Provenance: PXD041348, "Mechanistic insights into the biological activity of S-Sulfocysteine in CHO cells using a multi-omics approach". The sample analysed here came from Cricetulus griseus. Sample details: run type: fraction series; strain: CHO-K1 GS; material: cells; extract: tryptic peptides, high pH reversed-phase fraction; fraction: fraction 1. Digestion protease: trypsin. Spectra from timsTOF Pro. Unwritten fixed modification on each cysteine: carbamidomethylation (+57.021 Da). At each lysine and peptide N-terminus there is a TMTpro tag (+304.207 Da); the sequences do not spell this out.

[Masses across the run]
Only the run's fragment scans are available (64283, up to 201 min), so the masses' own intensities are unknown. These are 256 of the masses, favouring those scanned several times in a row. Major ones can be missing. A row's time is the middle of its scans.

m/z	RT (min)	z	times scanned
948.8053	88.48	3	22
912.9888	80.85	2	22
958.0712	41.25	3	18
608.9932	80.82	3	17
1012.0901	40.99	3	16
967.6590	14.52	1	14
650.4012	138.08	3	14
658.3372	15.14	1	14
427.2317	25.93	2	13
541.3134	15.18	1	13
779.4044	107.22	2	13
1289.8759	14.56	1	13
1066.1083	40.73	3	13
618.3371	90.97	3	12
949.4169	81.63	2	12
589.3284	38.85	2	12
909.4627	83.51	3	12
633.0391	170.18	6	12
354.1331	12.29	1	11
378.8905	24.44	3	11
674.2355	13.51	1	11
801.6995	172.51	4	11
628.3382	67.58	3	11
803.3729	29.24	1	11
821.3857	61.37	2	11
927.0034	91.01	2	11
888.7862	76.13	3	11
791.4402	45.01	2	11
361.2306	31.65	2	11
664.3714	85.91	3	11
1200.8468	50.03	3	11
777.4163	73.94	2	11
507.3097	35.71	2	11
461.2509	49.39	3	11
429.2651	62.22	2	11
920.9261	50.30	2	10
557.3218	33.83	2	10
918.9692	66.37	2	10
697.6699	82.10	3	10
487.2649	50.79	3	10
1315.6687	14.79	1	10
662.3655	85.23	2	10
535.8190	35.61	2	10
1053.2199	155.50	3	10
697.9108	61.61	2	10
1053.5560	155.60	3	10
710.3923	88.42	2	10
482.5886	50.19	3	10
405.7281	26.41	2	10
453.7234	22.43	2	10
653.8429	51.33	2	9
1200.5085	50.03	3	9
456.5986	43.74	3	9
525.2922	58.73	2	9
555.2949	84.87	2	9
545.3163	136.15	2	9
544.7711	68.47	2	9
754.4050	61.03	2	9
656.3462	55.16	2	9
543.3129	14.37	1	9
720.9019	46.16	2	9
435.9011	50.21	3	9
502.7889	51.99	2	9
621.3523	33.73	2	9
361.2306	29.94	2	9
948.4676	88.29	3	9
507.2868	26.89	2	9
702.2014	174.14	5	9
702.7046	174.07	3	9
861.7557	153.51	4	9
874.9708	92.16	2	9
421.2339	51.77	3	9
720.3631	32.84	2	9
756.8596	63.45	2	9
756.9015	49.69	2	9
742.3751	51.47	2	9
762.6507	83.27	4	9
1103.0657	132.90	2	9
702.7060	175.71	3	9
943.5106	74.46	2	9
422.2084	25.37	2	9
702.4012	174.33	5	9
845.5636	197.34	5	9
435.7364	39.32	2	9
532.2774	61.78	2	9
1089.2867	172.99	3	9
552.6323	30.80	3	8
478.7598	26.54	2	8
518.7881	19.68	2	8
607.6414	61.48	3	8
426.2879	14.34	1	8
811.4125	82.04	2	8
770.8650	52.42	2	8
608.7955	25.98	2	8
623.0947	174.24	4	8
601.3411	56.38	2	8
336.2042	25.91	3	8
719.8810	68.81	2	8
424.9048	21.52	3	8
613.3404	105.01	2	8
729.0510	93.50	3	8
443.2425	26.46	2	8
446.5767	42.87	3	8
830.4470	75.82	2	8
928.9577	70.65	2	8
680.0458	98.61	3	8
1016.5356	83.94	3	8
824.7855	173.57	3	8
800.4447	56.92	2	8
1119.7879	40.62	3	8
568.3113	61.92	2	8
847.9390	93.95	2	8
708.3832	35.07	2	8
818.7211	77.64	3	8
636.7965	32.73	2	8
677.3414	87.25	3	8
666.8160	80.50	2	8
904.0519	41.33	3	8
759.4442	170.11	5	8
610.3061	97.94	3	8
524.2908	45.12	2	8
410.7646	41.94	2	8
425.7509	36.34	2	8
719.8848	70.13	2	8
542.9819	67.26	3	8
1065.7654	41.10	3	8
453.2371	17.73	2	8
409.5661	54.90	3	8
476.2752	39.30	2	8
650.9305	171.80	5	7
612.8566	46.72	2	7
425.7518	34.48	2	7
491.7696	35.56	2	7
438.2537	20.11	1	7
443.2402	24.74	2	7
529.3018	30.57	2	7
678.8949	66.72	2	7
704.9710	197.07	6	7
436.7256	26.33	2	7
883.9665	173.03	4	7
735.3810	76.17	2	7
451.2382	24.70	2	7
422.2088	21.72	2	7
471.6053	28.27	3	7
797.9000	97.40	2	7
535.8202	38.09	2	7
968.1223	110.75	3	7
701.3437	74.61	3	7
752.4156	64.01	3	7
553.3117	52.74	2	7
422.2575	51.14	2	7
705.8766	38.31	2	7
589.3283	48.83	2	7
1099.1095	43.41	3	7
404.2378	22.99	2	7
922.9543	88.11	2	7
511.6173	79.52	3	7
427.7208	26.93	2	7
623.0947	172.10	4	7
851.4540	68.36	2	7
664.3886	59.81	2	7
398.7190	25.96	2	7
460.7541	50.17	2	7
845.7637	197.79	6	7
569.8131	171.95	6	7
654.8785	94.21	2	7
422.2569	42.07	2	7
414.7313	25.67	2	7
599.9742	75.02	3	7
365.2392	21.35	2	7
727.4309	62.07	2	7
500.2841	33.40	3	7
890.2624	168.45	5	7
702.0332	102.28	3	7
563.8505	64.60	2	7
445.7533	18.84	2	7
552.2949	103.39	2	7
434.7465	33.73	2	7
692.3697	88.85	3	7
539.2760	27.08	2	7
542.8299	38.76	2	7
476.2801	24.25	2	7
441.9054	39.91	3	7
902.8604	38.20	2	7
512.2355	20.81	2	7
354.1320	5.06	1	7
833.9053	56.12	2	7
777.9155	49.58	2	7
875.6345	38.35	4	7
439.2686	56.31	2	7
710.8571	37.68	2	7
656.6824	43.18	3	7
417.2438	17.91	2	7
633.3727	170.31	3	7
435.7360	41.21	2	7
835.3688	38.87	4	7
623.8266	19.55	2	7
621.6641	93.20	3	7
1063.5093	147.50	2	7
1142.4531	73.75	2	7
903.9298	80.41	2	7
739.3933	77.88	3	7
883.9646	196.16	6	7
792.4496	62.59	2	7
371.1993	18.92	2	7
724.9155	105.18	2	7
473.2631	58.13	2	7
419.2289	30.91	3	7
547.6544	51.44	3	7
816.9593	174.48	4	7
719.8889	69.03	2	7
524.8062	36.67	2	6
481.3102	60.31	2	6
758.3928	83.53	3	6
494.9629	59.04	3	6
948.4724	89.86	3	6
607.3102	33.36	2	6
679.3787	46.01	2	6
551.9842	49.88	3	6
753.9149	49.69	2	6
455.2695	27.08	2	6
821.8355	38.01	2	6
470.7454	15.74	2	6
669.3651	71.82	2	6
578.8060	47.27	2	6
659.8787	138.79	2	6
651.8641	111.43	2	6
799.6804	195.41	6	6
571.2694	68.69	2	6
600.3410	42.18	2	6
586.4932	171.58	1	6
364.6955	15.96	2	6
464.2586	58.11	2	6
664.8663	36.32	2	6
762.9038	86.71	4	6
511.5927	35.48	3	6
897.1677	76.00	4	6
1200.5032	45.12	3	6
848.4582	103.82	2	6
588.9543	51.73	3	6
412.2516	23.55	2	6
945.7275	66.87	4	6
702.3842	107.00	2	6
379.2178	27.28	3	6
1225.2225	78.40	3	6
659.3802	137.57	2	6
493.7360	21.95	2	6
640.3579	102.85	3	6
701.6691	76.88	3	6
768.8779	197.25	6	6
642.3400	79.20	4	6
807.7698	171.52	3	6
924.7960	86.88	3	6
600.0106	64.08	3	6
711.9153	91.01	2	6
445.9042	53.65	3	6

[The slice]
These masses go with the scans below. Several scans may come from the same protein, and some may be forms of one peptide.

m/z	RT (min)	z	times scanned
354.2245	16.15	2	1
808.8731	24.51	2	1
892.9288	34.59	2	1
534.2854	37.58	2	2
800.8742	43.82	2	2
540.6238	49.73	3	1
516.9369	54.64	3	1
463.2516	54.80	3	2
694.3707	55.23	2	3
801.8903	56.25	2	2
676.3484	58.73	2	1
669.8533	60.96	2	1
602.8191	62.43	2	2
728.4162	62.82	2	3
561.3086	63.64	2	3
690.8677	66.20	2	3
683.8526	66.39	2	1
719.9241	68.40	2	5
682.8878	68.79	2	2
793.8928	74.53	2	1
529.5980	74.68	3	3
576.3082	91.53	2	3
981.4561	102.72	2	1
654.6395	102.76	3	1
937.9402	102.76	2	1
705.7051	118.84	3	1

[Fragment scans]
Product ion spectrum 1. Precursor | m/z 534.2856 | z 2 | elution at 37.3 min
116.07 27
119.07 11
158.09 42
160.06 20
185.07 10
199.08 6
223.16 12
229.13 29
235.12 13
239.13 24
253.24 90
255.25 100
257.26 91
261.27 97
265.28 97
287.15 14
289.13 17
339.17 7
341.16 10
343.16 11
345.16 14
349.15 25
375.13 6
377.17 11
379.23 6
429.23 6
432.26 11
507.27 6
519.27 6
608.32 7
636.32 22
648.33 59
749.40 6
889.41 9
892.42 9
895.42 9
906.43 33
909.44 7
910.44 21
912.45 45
Assignments:
158.09 → y1-NH3
432.26 → y4
507.27 → b2
608.32 → a3
636.32 → b3
648.33 → y6
749.40 → b4
Proposed peptide: DSELSGR
Match probability: 0.90
From: Translation initiation factor eIF2B subunit beta (Eif2b2, A0A8C2MKR7)

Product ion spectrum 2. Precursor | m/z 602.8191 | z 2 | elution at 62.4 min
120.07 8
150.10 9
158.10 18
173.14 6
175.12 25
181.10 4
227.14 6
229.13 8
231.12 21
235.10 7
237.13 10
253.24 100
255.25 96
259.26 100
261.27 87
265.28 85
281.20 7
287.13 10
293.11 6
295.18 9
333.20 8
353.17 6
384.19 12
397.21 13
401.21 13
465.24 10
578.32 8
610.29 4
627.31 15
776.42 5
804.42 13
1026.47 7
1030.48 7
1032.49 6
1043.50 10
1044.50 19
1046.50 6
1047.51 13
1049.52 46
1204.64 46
Assignments:
158.10 → y1-NH3
175.12 → y1
384.19 → y3-NH3
401.21 → y3
465.24 → b1
578.32 → b2
610.29 → y5-NH3
627.31 → y5
776.42 → a4
804.42 → b4
Proposed peptide: CLPEPER
Match probability: 0.90
From: E3 ubiquitin-protein ligase TRIM33 (Trim33, A0A8C2M4I1)

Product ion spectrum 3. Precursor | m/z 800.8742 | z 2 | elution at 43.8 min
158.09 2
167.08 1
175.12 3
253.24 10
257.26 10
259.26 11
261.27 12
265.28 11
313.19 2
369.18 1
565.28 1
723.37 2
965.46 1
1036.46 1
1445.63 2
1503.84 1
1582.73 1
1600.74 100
Assignments:
158.09 → y1-NH3
175.12 → y1
723.37 → b4
1036.46 → y10
1600.74 → prec
Proposed peptide: EMASPSESSESR
Match probability: 0.90
From: SEC23-interacting protein isoform X1 (Sec23ip, A0A8C2MIY7)

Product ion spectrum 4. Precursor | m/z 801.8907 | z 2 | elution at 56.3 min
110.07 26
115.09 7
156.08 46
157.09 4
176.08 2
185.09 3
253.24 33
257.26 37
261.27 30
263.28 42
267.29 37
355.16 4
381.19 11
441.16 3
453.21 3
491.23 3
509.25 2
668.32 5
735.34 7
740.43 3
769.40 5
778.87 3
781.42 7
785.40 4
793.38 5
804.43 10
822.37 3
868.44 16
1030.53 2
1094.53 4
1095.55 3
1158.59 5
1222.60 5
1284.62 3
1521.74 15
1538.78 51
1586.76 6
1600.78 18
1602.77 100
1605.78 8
Assignments:
110.07 → imm H
156.08 → y1
355.16 → int(PEQ)
381.19 → y3
509.25 → y4
668.32 → b3
735.34 → y6
781.42 → b4
793.38 → prec-NH3 2+
822.37 → y7
868.44 → b5
1094.53 → b7
1158.59 → b8-CH4SO
1222.60 → b8
1602.77 → prec
Proposed peptide: TM[Oxidation]DISPEQPQH
Match probability: 0.99
From: SEC23-interacting protein isoform X1 (Sec23ip, A0A8C2MIY7)

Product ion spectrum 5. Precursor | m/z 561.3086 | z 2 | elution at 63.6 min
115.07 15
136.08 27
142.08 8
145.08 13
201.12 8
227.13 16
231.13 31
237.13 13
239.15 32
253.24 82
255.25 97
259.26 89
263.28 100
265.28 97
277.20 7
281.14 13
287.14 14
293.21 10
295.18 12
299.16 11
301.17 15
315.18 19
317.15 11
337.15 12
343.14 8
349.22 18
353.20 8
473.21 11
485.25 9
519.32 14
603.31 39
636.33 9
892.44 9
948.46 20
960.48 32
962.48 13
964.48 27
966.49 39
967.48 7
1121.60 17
Assignments:
287.14 → y2-NH3
519.32 → b2
603.31 → y5
Proposed peptide: VDLEGER
Match probability: 0.60
From: Ras-related protein Rap-2 (Rap2b, G3HL97), if the peptide is right

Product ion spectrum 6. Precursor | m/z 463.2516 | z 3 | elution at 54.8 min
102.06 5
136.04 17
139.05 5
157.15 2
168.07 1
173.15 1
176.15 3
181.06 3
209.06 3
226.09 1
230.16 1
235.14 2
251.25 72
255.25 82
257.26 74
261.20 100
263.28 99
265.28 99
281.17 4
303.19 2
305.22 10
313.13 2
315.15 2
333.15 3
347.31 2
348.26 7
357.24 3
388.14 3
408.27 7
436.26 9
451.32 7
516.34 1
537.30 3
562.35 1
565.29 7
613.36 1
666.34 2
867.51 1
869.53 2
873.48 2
Assignments:
102.06 → imm E
305.22 → cleaved tag
436.26 → b1
451.32 → y1
537.30 → a2
562.35 → y2-H2O
565.29 → b2
666.34 → a3
Proposed peptide: MEEGGEK
Match probability: 0.90
From: Uncharacterized protein (I79_006985, G3H9B8)

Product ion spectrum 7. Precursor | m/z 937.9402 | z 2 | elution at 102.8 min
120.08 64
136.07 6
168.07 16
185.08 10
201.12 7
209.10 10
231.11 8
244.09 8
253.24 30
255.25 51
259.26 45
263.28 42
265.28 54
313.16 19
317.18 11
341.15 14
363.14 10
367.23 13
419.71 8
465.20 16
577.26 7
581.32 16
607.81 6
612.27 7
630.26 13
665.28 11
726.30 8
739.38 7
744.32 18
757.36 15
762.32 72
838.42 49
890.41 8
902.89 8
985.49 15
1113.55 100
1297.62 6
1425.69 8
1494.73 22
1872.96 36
Assignments:
120.08 → imm F
244.09 → y2-H2O
581.32 → b2
665.28 → y6
744.32 → y7-H2O
762.32 → y7
838.42 → b5
985.49 → b6
1113.55 → b7
1297.62 → b9
1425.69 → b10
Proposed peptide: FEAGEFQPSQSTEN
Match probability: 0.99
From: Cytochrome c oxidase assembly factor 6 homolog (LOC100761903, G3GWZ0)

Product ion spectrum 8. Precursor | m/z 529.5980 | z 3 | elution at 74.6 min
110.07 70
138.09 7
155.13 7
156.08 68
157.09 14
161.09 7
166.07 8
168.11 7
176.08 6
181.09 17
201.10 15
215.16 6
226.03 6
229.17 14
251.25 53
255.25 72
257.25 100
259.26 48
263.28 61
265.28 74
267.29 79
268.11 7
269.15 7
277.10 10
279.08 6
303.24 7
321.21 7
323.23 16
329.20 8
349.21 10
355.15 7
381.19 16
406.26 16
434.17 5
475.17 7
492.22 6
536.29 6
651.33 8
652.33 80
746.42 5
Relative to scan 4, the neutral mass is about 15.99 Da lighter. Recurring here: scan 4's y1 and y3. Moved by the same mass: that scan's b3 to 652.33.
Assignments:
110.07 → imm H
156.08 → y1
381.19 → y3
406.26 → b1
492.22 → y4-NH3
652.33 → b3
Proposed peptide: TMDISPEQPQH
Match probability: 0.90
From: SEC23-interacting protein isoform X1 (Sec23ip, A0A8C2MIY7)

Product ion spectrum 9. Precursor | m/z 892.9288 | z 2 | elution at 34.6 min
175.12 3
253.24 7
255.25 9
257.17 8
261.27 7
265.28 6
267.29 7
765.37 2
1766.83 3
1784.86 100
Assignments:
175.12 → y1
765.37 → y7
1784.86 → prec
Proposed peptide: AQGQESDSSETSVR
Match probability: 0.60
From: Histone-lysine N-methyltransferase 2A (H671_4g12979, A0A061I640), if the peptide is right

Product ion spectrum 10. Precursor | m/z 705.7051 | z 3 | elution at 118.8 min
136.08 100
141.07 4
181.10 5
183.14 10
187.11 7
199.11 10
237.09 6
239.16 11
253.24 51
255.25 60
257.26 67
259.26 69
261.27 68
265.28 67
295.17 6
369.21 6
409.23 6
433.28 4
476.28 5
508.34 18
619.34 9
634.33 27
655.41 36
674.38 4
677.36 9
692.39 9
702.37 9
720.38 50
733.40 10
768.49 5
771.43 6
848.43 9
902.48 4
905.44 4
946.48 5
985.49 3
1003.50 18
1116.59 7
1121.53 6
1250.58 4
Assignments:
433.28 → y5 2+
508.34 → y2
634.33 → b3
655.41 → y3
733.40 → b4
768.49 → y4
848.43 → b5
905.44 → b6
1121.53 → b8
1250.58 → b9
Proposed peptide: DVDVDGTDEPIFGK
Match probability: 0.99
From: Exosome RNA helicase MTR4 (Mtrex, A0A061ICN7)

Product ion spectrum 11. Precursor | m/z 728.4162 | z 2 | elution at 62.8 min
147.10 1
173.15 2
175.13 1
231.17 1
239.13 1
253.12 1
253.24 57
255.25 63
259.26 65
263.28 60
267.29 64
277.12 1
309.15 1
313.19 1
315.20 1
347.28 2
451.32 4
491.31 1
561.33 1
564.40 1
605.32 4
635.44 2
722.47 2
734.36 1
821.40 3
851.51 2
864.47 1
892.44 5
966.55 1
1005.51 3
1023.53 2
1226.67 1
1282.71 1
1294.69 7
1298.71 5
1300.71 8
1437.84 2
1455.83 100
Assignments:
451.32 → y1
564.40 → y2
605.32 → b3
635.44 → y3
722.47 → y4
734.36 → b4
821.40 → b5
851.51 → y5
892.44 → b6
966.55 → y6
1005.51 → b7
1455.83 → prec
Proposed peptide: GQDESALK
Match probability: 0.90
From: SEC23-interacting protein isoform X1 (Sec23ip, A0A8C2MIY7)

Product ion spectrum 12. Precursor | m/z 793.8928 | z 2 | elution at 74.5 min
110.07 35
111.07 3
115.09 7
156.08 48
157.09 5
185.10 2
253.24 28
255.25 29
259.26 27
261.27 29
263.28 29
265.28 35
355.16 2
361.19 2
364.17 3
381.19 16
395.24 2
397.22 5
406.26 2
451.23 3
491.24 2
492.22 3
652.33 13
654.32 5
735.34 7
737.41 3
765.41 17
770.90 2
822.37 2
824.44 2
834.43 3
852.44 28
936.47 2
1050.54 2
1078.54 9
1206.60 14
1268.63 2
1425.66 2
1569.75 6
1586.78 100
The same neutral mass as scan 8, in a different charge state and at about the same time. Shared peaks include scan 8's b1, b3, y1 and y3.
Assignments:
110.07 → imm H
156.08 → y1
355.16 → int(PEQ)
364.17 → y3-NH3
381.19 → y3
406.26 → b1
491.24 → y4-H2O
492.22 → y4-NH3
652.33 → b3
735.34 → y6
737.41 → a4
765.41 → b4
822.37 → y7
834.43 → b5-H2O
852.44 → b5
1050.54 → a7
1078.54 → b7
1206.60 → b8
1586.78 → prec
Proposed peptide: TMDISPEQPQH
Match probability: 0.99
From: SEC23-interacting protein isoform X1 (Sec23ip, A0A8C2MIY7)

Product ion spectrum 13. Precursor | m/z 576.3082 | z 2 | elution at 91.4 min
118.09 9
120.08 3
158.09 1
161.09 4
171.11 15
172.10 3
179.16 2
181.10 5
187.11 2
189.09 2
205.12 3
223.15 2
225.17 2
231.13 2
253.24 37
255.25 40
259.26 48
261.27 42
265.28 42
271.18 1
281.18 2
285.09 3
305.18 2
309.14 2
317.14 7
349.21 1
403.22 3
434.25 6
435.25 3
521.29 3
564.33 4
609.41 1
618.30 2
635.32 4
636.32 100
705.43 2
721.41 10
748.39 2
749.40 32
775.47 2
Assignments:
118.09 → y1
187.11 → y2-H2O
205.12 → y2
403.22 → y4
434.25 → b1
521.29 → b2
618.30 → b3-H2O
636.32 → b3
721.41 → a4
749.40 → b4
Proposed peptide: ESDIPTSV
Match probability: 0.99
From: Protein farnesyltransferase/geranylgeranyltransferase type-1 subunit alpha (Fnta, A0A8C2MAW8)

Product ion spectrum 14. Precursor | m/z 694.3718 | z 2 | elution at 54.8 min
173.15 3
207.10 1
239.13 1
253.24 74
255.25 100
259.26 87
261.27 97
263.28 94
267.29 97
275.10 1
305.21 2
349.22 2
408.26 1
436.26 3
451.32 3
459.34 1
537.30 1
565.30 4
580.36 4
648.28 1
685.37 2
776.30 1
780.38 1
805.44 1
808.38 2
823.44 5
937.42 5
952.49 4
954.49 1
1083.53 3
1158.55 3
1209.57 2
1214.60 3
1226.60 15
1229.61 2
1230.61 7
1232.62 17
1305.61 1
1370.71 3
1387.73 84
Same neutral mass as scan 6, in a different charge state and at about the same time. Recurring here: that scan's b1, b2 and y1.
Assignments:
305.21 → cleaved tag
408.26 → a1
436.26 → b1
451.32 → y1
537.30 → a2
565.30 → b2
580.36 → y2
685.37 → prec-H2O 2+
780.38 → a5
805.44 → y5-H2O
808.38 → b5
823.44 → y5
937.42 → b6
952.49 → y6
1387.73 → prec
Proposed peptide: MEEGGEK
Match probability: 0.90
From: Uncharacterized protein (I79_006985, G3H9B8)

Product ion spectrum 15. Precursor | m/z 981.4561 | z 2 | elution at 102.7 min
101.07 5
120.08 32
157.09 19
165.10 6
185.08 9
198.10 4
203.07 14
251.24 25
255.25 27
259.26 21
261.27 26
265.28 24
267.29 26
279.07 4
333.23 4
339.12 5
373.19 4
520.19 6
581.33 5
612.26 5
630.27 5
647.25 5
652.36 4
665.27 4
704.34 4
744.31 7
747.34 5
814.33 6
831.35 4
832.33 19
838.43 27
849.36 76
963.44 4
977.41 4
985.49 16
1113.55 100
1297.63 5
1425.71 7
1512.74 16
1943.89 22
Relative to scan 7, this peptide measures about 87.03 Da heavier. The peaks in common include scan 7's b2, b5, b6, b7, b9 and b10. Moved by the same mass: that scan's y7 to 849.36 (y8 here).
Assignments:
101.07 → imm Q
120.08 → imm F
520.19 → y5-NH3
581.33 → b2
630.27 → int(PSQSTE)
652.36 → b3
665.27 → y6
831.35 → y8-H2O
832.33 → y8-NH3
838.43 → b5
849.36 → y8
977.41 → y9
985.49 → b6
1113.55 → b7
1297.63 → b9
1425.71 → b10
1512.74 → b11
Proposed peptide: FEAGEFQPSQSTENS
Match probability: 0.99
From: Cytochrome c oxidase assembly factor 6 homolog (LOC100761903, G3GWZ0)

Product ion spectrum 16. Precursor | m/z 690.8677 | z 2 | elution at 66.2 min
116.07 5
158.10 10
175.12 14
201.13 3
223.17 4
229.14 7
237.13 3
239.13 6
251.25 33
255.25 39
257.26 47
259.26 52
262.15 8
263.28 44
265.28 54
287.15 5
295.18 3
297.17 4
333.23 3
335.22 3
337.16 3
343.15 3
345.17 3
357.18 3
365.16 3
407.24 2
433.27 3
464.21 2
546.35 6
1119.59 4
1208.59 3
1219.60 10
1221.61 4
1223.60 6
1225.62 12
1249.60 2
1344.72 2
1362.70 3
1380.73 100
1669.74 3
Assignments:
158.10 → y1-NH3
175.12 → y1
262.15 → y2
433.27 → b1
464.21 → y4
546.35 → b2
1119.59 → b7
1380.73 → prec
Proposed peptide: QILEESDSR
Match probability: 0.90
From: Zinc transporter (Slc30a5, A0A8C2QHT5)

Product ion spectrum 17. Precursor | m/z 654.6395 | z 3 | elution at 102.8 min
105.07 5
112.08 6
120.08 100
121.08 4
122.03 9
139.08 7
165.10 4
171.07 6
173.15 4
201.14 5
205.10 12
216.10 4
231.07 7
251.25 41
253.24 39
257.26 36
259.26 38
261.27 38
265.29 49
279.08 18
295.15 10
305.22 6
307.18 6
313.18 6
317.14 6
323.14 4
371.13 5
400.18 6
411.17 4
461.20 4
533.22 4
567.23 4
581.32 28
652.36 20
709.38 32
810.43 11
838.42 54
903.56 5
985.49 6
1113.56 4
The same neutral mass as scan 15, at another charge and at about the same time. The peaks in common include scan 15's b2, b3, b5, b6 and b7.
Assignments:
120.08 → imm F
400.18 → int(PSQS)
581.32 → b2
652.36 → b3
709.38 → b4
810.43 → a5
838.42 → b5
985.49 → b6
1113.56 → b7
Proposed peptide: FEAGEFQPSQSTENS
Match probability: 0.90
From: Cytochrome c oxidase assembly factor 6 homolog (LOC100761903, G3GWZ0)

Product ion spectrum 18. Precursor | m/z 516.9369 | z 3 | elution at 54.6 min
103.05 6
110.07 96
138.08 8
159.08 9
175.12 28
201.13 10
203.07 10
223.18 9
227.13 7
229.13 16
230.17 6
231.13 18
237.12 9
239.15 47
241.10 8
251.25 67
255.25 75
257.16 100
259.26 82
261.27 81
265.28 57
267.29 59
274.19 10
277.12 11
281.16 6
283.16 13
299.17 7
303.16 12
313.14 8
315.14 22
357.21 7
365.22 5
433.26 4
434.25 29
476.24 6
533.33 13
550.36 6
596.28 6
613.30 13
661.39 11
Assignments:
110.07 → imm H
175.12 → y1
257.16 → y2-NH3
274.19 → y2
434.25 → b1
476.24 → y4
533.33 → b2
596.28 → y5-NH3
613.30 → y5
661.39 → b3
Proposed peptide: EVQQFHSDVR
Match probability: 0.90
From: Germinal-center associated nuclear protein (Mcm3ap, G3H8X9)

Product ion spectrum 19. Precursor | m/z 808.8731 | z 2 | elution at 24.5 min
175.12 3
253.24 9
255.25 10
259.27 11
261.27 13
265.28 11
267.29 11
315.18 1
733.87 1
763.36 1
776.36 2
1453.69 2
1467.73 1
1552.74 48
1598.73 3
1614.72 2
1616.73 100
Assignments:
175.12 → y1
1616.73 → prec
Proposed peptide: EM[Oxidation]ASPSESSESR
Match probability: 0.60
From: SEC23-interacting protein isoform X1 (Sec23ip, A0A8C2MIY7), if the peptide is right

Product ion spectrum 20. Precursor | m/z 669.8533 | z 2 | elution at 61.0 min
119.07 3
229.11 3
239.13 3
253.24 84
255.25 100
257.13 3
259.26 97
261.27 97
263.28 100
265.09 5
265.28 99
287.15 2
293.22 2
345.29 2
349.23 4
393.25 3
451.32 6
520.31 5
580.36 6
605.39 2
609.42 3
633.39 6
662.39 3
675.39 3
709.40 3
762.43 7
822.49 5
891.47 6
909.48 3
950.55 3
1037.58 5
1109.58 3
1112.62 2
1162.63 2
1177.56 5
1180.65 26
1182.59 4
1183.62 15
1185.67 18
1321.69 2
Assignments:
675.39 → b3
Proposed peptide: EQLVETCR
Match probability: 0.60
From: Alpha-catulin (I79_007028, G3H9F7), if the peptide is right

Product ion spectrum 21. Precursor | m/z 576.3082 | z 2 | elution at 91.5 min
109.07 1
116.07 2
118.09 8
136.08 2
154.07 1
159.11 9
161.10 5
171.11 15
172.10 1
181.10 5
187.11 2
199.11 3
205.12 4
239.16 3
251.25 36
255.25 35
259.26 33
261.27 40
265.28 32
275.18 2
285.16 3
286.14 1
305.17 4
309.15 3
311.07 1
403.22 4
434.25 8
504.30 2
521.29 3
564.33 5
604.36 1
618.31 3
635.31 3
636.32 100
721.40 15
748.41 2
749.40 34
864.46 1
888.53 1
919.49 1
The same precursor as scan 13 and at about the same time. The peaks in common include scan 13's b1, b2, b3, b4, y1, y2 and y4.
Assignments:
118.09 → y1
187.11 → y2-H2O
205.12 → y2
403.22 → y4
434.25 → b1
521.29 → b2
618.31 → b3-H2O
636.32 → b3
721.40 → a4
749.40 → b4
Proposed peptide: ESDIPTSV
Match probability: 0.99
From: Protein farnesyltransferase/geranylgeranyltransferase type-1 subunit alpha (Fnta, A0A8C2MAW8)

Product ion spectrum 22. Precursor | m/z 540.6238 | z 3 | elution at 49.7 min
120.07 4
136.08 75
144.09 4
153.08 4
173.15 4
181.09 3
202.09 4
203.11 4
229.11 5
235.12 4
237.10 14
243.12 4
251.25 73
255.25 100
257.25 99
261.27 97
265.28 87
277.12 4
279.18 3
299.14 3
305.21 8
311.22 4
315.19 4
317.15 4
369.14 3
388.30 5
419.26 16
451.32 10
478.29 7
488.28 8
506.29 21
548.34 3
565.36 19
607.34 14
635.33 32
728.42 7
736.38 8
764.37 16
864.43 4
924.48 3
Assignments:
136.08 → imm Y
305.21 → cleaved tag
419.26 → b1
451.32 → y1
478.29 → a2
488.28 → b2-H2O
506.29 → b2
548.34 → y2-NH3
565.36 → y2
607.34 → a3
635.33 → b3
728.42 → y3
736.38 → a4
764.37 → b4
Proposed peptide: NSEEQYNK
Match probability: 0.99
From: Exosome RNA helicase MTR4 (Mtrex, A0A061ICN7)

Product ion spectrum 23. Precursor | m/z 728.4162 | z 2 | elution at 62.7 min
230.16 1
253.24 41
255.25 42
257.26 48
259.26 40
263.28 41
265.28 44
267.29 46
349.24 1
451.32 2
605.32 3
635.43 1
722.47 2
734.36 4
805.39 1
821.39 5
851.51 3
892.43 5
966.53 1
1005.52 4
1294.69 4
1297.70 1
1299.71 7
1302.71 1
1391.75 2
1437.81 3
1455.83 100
Same precursor as scan 11 and at about the same time. The peaks in common include scan 11's b5, b6, b7, y1, y3, y4, y5 and y6.
Assignments:
451.32 → y1
605.32 → b3
635.43 → y3
722.47 → y4
734.36 → b4
821.39 → b5
851.51 → y5
892.43 → b6
966.53 → y6
1005.52 → b7
1455.83 → prec
Proposed peptide: GQDESALK
Match probability: 0.90
From: SEC23-interacting protein isoform X1 (Sec23ip, A0A8C2MIY7)

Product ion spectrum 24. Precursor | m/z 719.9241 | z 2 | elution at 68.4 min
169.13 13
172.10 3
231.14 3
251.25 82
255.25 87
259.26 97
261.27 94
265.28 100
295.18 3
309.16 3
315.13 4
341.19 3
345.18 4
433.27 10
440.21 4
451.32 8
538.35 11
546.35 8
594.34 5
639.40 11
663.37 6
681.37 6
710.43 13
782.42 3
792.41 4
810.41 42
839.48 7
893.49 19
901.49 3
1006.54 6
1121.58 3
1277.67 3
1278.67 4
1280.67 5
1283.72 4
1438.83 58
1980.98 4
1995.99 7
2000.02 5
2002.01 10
Assignments:
433.27 → b1
451.32 → y1
538.35 → y2
546.35 → b2
893.49 → y5
901.49 → b5
1438.83 → prec
Proposed peptide: QIPEESK
Match probability: 0.90
From: SEC23-interacting protein isoform X1 (Sec23ip, A0A8C2MIY7)

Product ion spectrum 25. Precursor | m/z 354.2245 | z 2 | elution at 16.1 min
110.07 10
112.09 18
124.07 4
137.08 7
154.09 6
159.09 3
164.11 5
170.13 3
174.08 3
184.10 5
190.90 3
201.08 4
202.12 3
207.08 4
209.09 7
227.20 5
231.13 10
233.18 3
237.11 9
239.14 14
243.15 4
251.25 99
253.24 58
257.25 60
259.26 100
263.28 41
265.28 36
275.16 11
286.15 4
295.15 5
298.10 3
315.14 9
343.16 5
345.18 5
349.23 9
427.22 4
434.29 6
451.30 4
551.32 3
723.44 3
Assignments: nothing assigned
Proposed peptide: no reliable match

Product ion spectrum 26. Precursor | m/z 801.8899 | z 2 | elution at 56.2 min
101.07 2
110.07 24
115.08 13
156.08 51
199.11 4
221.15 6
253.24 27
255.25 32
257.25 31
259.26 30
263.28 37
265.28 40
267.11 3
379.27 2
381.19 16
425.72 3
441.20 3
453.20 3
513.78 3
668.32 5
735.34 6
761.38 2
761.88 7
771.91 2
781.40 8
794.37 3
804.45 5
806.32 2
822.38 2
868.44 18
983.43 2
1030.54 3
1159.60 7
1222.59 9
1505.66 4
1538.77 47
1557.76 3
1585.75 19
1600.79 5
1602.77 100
The same precursor as scan 4 and at about the same time. Recurring here: scan 4's b3, b4, b5, b8, y1, y3, y6 and y7.
Assignments:
110.07 → imm H
156.08 → y1
267.11 → y2-NH3
381.19 → y3
668.32 → b3
735.34 → y6
781.40 → b4
822.38 → y7
868.44 → b5
1030.54 → b7-CH4SO
1222.59 → b8
1602.77 → prec
Proposed peptide: TM[Oxidation]DISPEQPQH
Match probability: 0.99
From: SEC23-interacting protein isoform X1 (Sec23ip, A0A8C2MIY7)

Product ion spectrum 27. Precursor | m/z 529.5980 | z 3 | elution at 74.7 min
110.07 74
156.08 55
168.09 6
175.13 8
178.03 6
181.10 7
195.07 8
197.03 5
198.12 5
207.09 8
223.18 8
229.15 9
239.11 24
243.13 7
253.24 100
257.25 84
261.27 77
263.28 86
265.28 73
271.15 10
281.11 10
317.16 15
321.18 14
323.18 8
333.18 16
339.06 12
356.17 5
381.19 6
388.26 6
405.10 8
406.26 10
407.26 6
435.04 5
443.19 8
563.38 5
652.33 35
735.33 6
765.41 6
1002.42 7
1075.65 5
Same precursor as scan 8 and at about the same time. Shared peaks include that scan's b1, b3, y1 and y3.
Assignments:
110.07 → imm H
156.08 → y1
381.19 → y3
406.26 → b1
652.33 → b3
735.33 → y6
765.41 → b4
Proposed peptide: TMDISPEQPQH
Match probability: 0.99
From: SEC23-interacting protein isoform X1 (Sec23ip, A0A8C2MIY7)

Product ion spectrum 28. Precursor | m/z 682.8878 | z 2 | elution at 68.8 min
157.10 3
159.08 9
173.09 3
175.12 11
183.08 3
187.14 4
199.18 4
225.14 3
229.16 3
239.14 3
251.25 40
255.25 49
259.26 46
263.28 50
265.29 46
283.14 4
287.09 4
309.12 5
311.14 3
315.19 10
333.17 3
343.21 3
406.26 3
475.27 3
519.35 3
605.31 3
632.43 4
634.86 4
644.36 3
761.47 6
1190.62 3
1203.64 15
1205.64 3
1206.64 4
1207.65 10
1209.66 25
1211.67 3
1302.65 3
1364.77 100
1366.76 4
Assignments:
175.12 → y1
406.26 → b1
475.27 → y4
519.35 → b2
632.43 → b3
761.47 → b4
1364.77 → prec
Proposed peptide: TIIEEQATR
Match probability: 0.90
From: Nuclear receptor-binding factor 2 (Nrbf2, A0A8C2MYS7)

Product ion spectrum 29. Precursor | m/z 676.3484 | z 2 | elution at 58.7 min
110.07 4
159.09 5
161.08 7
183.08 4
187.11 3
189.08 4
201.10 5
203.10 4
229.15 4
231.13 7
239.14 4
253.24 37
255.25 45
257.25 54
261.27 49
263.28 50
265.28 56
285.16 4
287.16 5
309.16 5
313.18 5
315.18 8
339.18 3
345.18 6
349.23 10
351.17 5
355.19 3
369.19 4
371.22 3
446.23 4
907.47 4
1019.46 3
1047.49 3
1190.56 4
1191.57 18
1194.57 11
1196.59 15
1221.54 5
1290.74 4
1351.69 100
Assignments:
446.23 → y4
1351.69 → prec
Proposed peptide: GVGAGMEAAER
Match probability: 0.60
From: Huntingtin-interacting protein 1 (Hip1, A0A9J7FYV6), if the peptide is right

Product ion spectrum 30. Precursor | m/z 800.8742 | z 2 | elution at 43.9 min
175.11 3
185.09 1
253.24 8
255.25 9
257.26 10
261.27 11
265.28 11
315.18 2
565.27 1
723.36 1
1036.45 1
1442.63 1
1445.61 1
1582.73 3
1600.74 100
Assignments:
723.36 → b4
1036.45 → y10
1600.74 → prec
Proposed peptide: EMASPSESSESR
Match probability: 0.60
From: SEC23-interacting protein isoform X1 (Sec23ip, A0A8C2MIY7), if the peptide is right

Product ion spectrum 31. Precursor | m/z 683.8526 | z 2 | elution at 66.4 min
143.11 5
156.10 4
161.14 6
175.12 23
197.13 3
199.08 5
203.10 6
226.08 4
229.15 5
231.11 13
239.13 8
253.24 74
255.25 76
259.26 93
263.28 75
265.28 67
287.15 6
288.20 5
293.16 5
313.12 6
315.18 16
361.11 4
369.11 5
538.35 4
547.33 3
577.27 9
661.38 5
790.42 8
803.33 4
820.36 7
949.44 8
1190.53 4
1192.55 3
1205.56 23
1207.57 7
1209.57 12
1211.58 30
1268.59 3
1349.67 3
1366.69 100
Assignments:
175.12 → y1
288.20 → y2
577.27 → y4
661.38 → b3
790.42 → b4
803.33 → y6-NH3
820.36 → y6
1366.69 → prec
Proposed peptide: LENECEIR
Match probability: 0.90
From: Coiled-coil and C2 domain-containing protein 1B (Cc2d1b, G3GVZ4)

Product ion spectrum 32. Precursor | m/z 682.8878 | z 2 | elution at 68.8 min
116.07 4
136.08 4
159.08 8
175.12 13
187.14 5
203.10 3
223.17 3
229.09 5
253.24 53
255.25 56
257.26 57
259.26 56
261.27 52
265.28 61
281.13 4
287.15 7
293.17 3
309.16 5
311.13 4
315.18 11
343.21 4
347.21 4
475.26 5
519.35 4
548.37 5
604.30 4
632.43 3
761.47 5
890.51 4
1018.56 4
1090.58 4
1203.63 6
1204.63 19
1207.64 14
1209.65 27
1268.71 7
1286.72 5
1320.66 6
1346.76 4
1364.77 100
Same precursor as scan 28 and at about the same time. The peaks in common include scan 28's b2, b3, b4, y1 and y4.
Assignments:
175.12 → y1
475.26 → y4
519.35 → b2
604.30 → y5
632.43 → b3
761.47 → b4
890.51 → b5
1018.56 → b6
1364.77 → prec
Proposed peptide: TIIEEQATR
Match probability: 0.90
From: Nuclear receptor-binding factor 2 (Nrbf2, A0A8C2MYS7)

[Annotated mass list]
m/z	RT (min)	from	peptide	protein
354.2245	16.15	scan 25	unlabelled	-
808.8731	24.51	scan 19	EM[Oxidation]ASPSESSESR (uncertain)	Sec23ip, if the peptide is right
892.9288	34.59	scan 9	AQGQESDSSETSVR (uncertain)	Histone-lysine N-methyltransferase 2A (A0A061I640), if the peptide is right
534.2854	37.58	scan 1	DSELSGR	Eif2b2
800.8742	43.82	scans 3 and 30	EMASPSESSESR	Sec23ip
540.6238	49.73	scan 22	NSEEQYNK	Mtrex
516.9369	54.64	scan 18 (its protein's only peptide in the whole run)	EVQQFHSDVR	Mcm3ap (rests on one peptide)
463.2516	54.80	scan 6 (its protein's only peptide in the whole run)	MEEGGEK	Uncharacterized protein (G3H9B8) (rests on one peptide)
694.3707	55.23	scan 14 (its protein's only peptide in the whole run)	MEEGGEK	Uncharacterized protein (G3H9B8) (rests on one peptide)
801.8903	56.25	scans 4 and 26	TM[Oxidation]DISPEQPQH	Sec23ip
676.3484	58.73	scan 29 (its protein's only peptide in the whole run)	GVGAGMEAAER (uncertain)	Hip1, if the peptide is right (rests on one peptide)
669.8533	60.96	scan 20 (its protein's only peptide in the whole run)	EQLVETCR (uncertain)	Alpha-catulin (G3H9F7), if the peptide is right (rests on one peptide)
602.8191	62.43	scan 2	CLPEPER	Trim33
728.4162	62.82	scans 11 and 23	GQDESALK	Sec23ip
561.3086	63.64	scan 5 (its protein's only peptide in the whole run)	VDLEGER (uncertain)	Rap2b, if the peptide is right (rests on one peptide)
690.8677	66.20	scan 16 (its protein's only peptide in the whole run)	QILEESDSR	Slc30a5 (rests on one peptide)
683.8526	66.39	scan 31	LENECEIR	Cc2d1b
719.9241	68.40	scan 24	QIPEESK	Sec23ip
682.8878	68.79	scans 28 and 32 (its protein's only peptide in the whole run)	TIIEEQATR	Nrbf2 (rests on one peptide)
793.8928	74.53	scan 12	TMDISPEQPQH	Sec23ip
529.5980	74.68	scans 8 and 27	TMDISPEQPQH	Sec23ip
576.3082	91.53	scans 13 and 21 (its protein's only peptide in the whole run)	ESDIPTSV	Fnta (rests on one peptide)
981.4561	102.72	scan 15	FEAGEFQPSQSTENS	Cytochrome c oxidase assembly factor 6 homolog (G3GWZ0)
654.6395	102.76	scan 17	FEAGEFQPSQSTENS	Cytochrome c oxidase assembly factor 6 homolog (G3GWZ0)
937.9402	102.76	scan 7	FEAGEFQPSQSTEN	Cytochrome c oxidase assembly factor 6 homolog (G3GWZ0)
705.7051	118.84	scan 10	DVDVDGTDEPIFGK	Mtrex

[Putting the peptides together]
- Scans 3, 4, 8, 11, 12, 23, 24, 26 and 27: 4 peptides of SEC23-interacting protein isoform X1 (Sec23ip, A0A8C2MIY7). These scans cover residues 621-627, 722-729, 732-743 and 986-996 of its 996 residues. Scans 19 and 30 may belong here too.
- Scans 7, 15 and 17: 2 peptides of Cytochrome c oxidase assembly factor 6 homolog (LOC100761903, G3GWZ0). These scans cover residues 65-79 of its 79 residues.
- Scans 10 and 22: 2 peptides of Exosome RNA helicase MTR4 (Mtrex, A0A061ICN7). These scans cover residues 64-77 and 606-613 of its 1041 residues.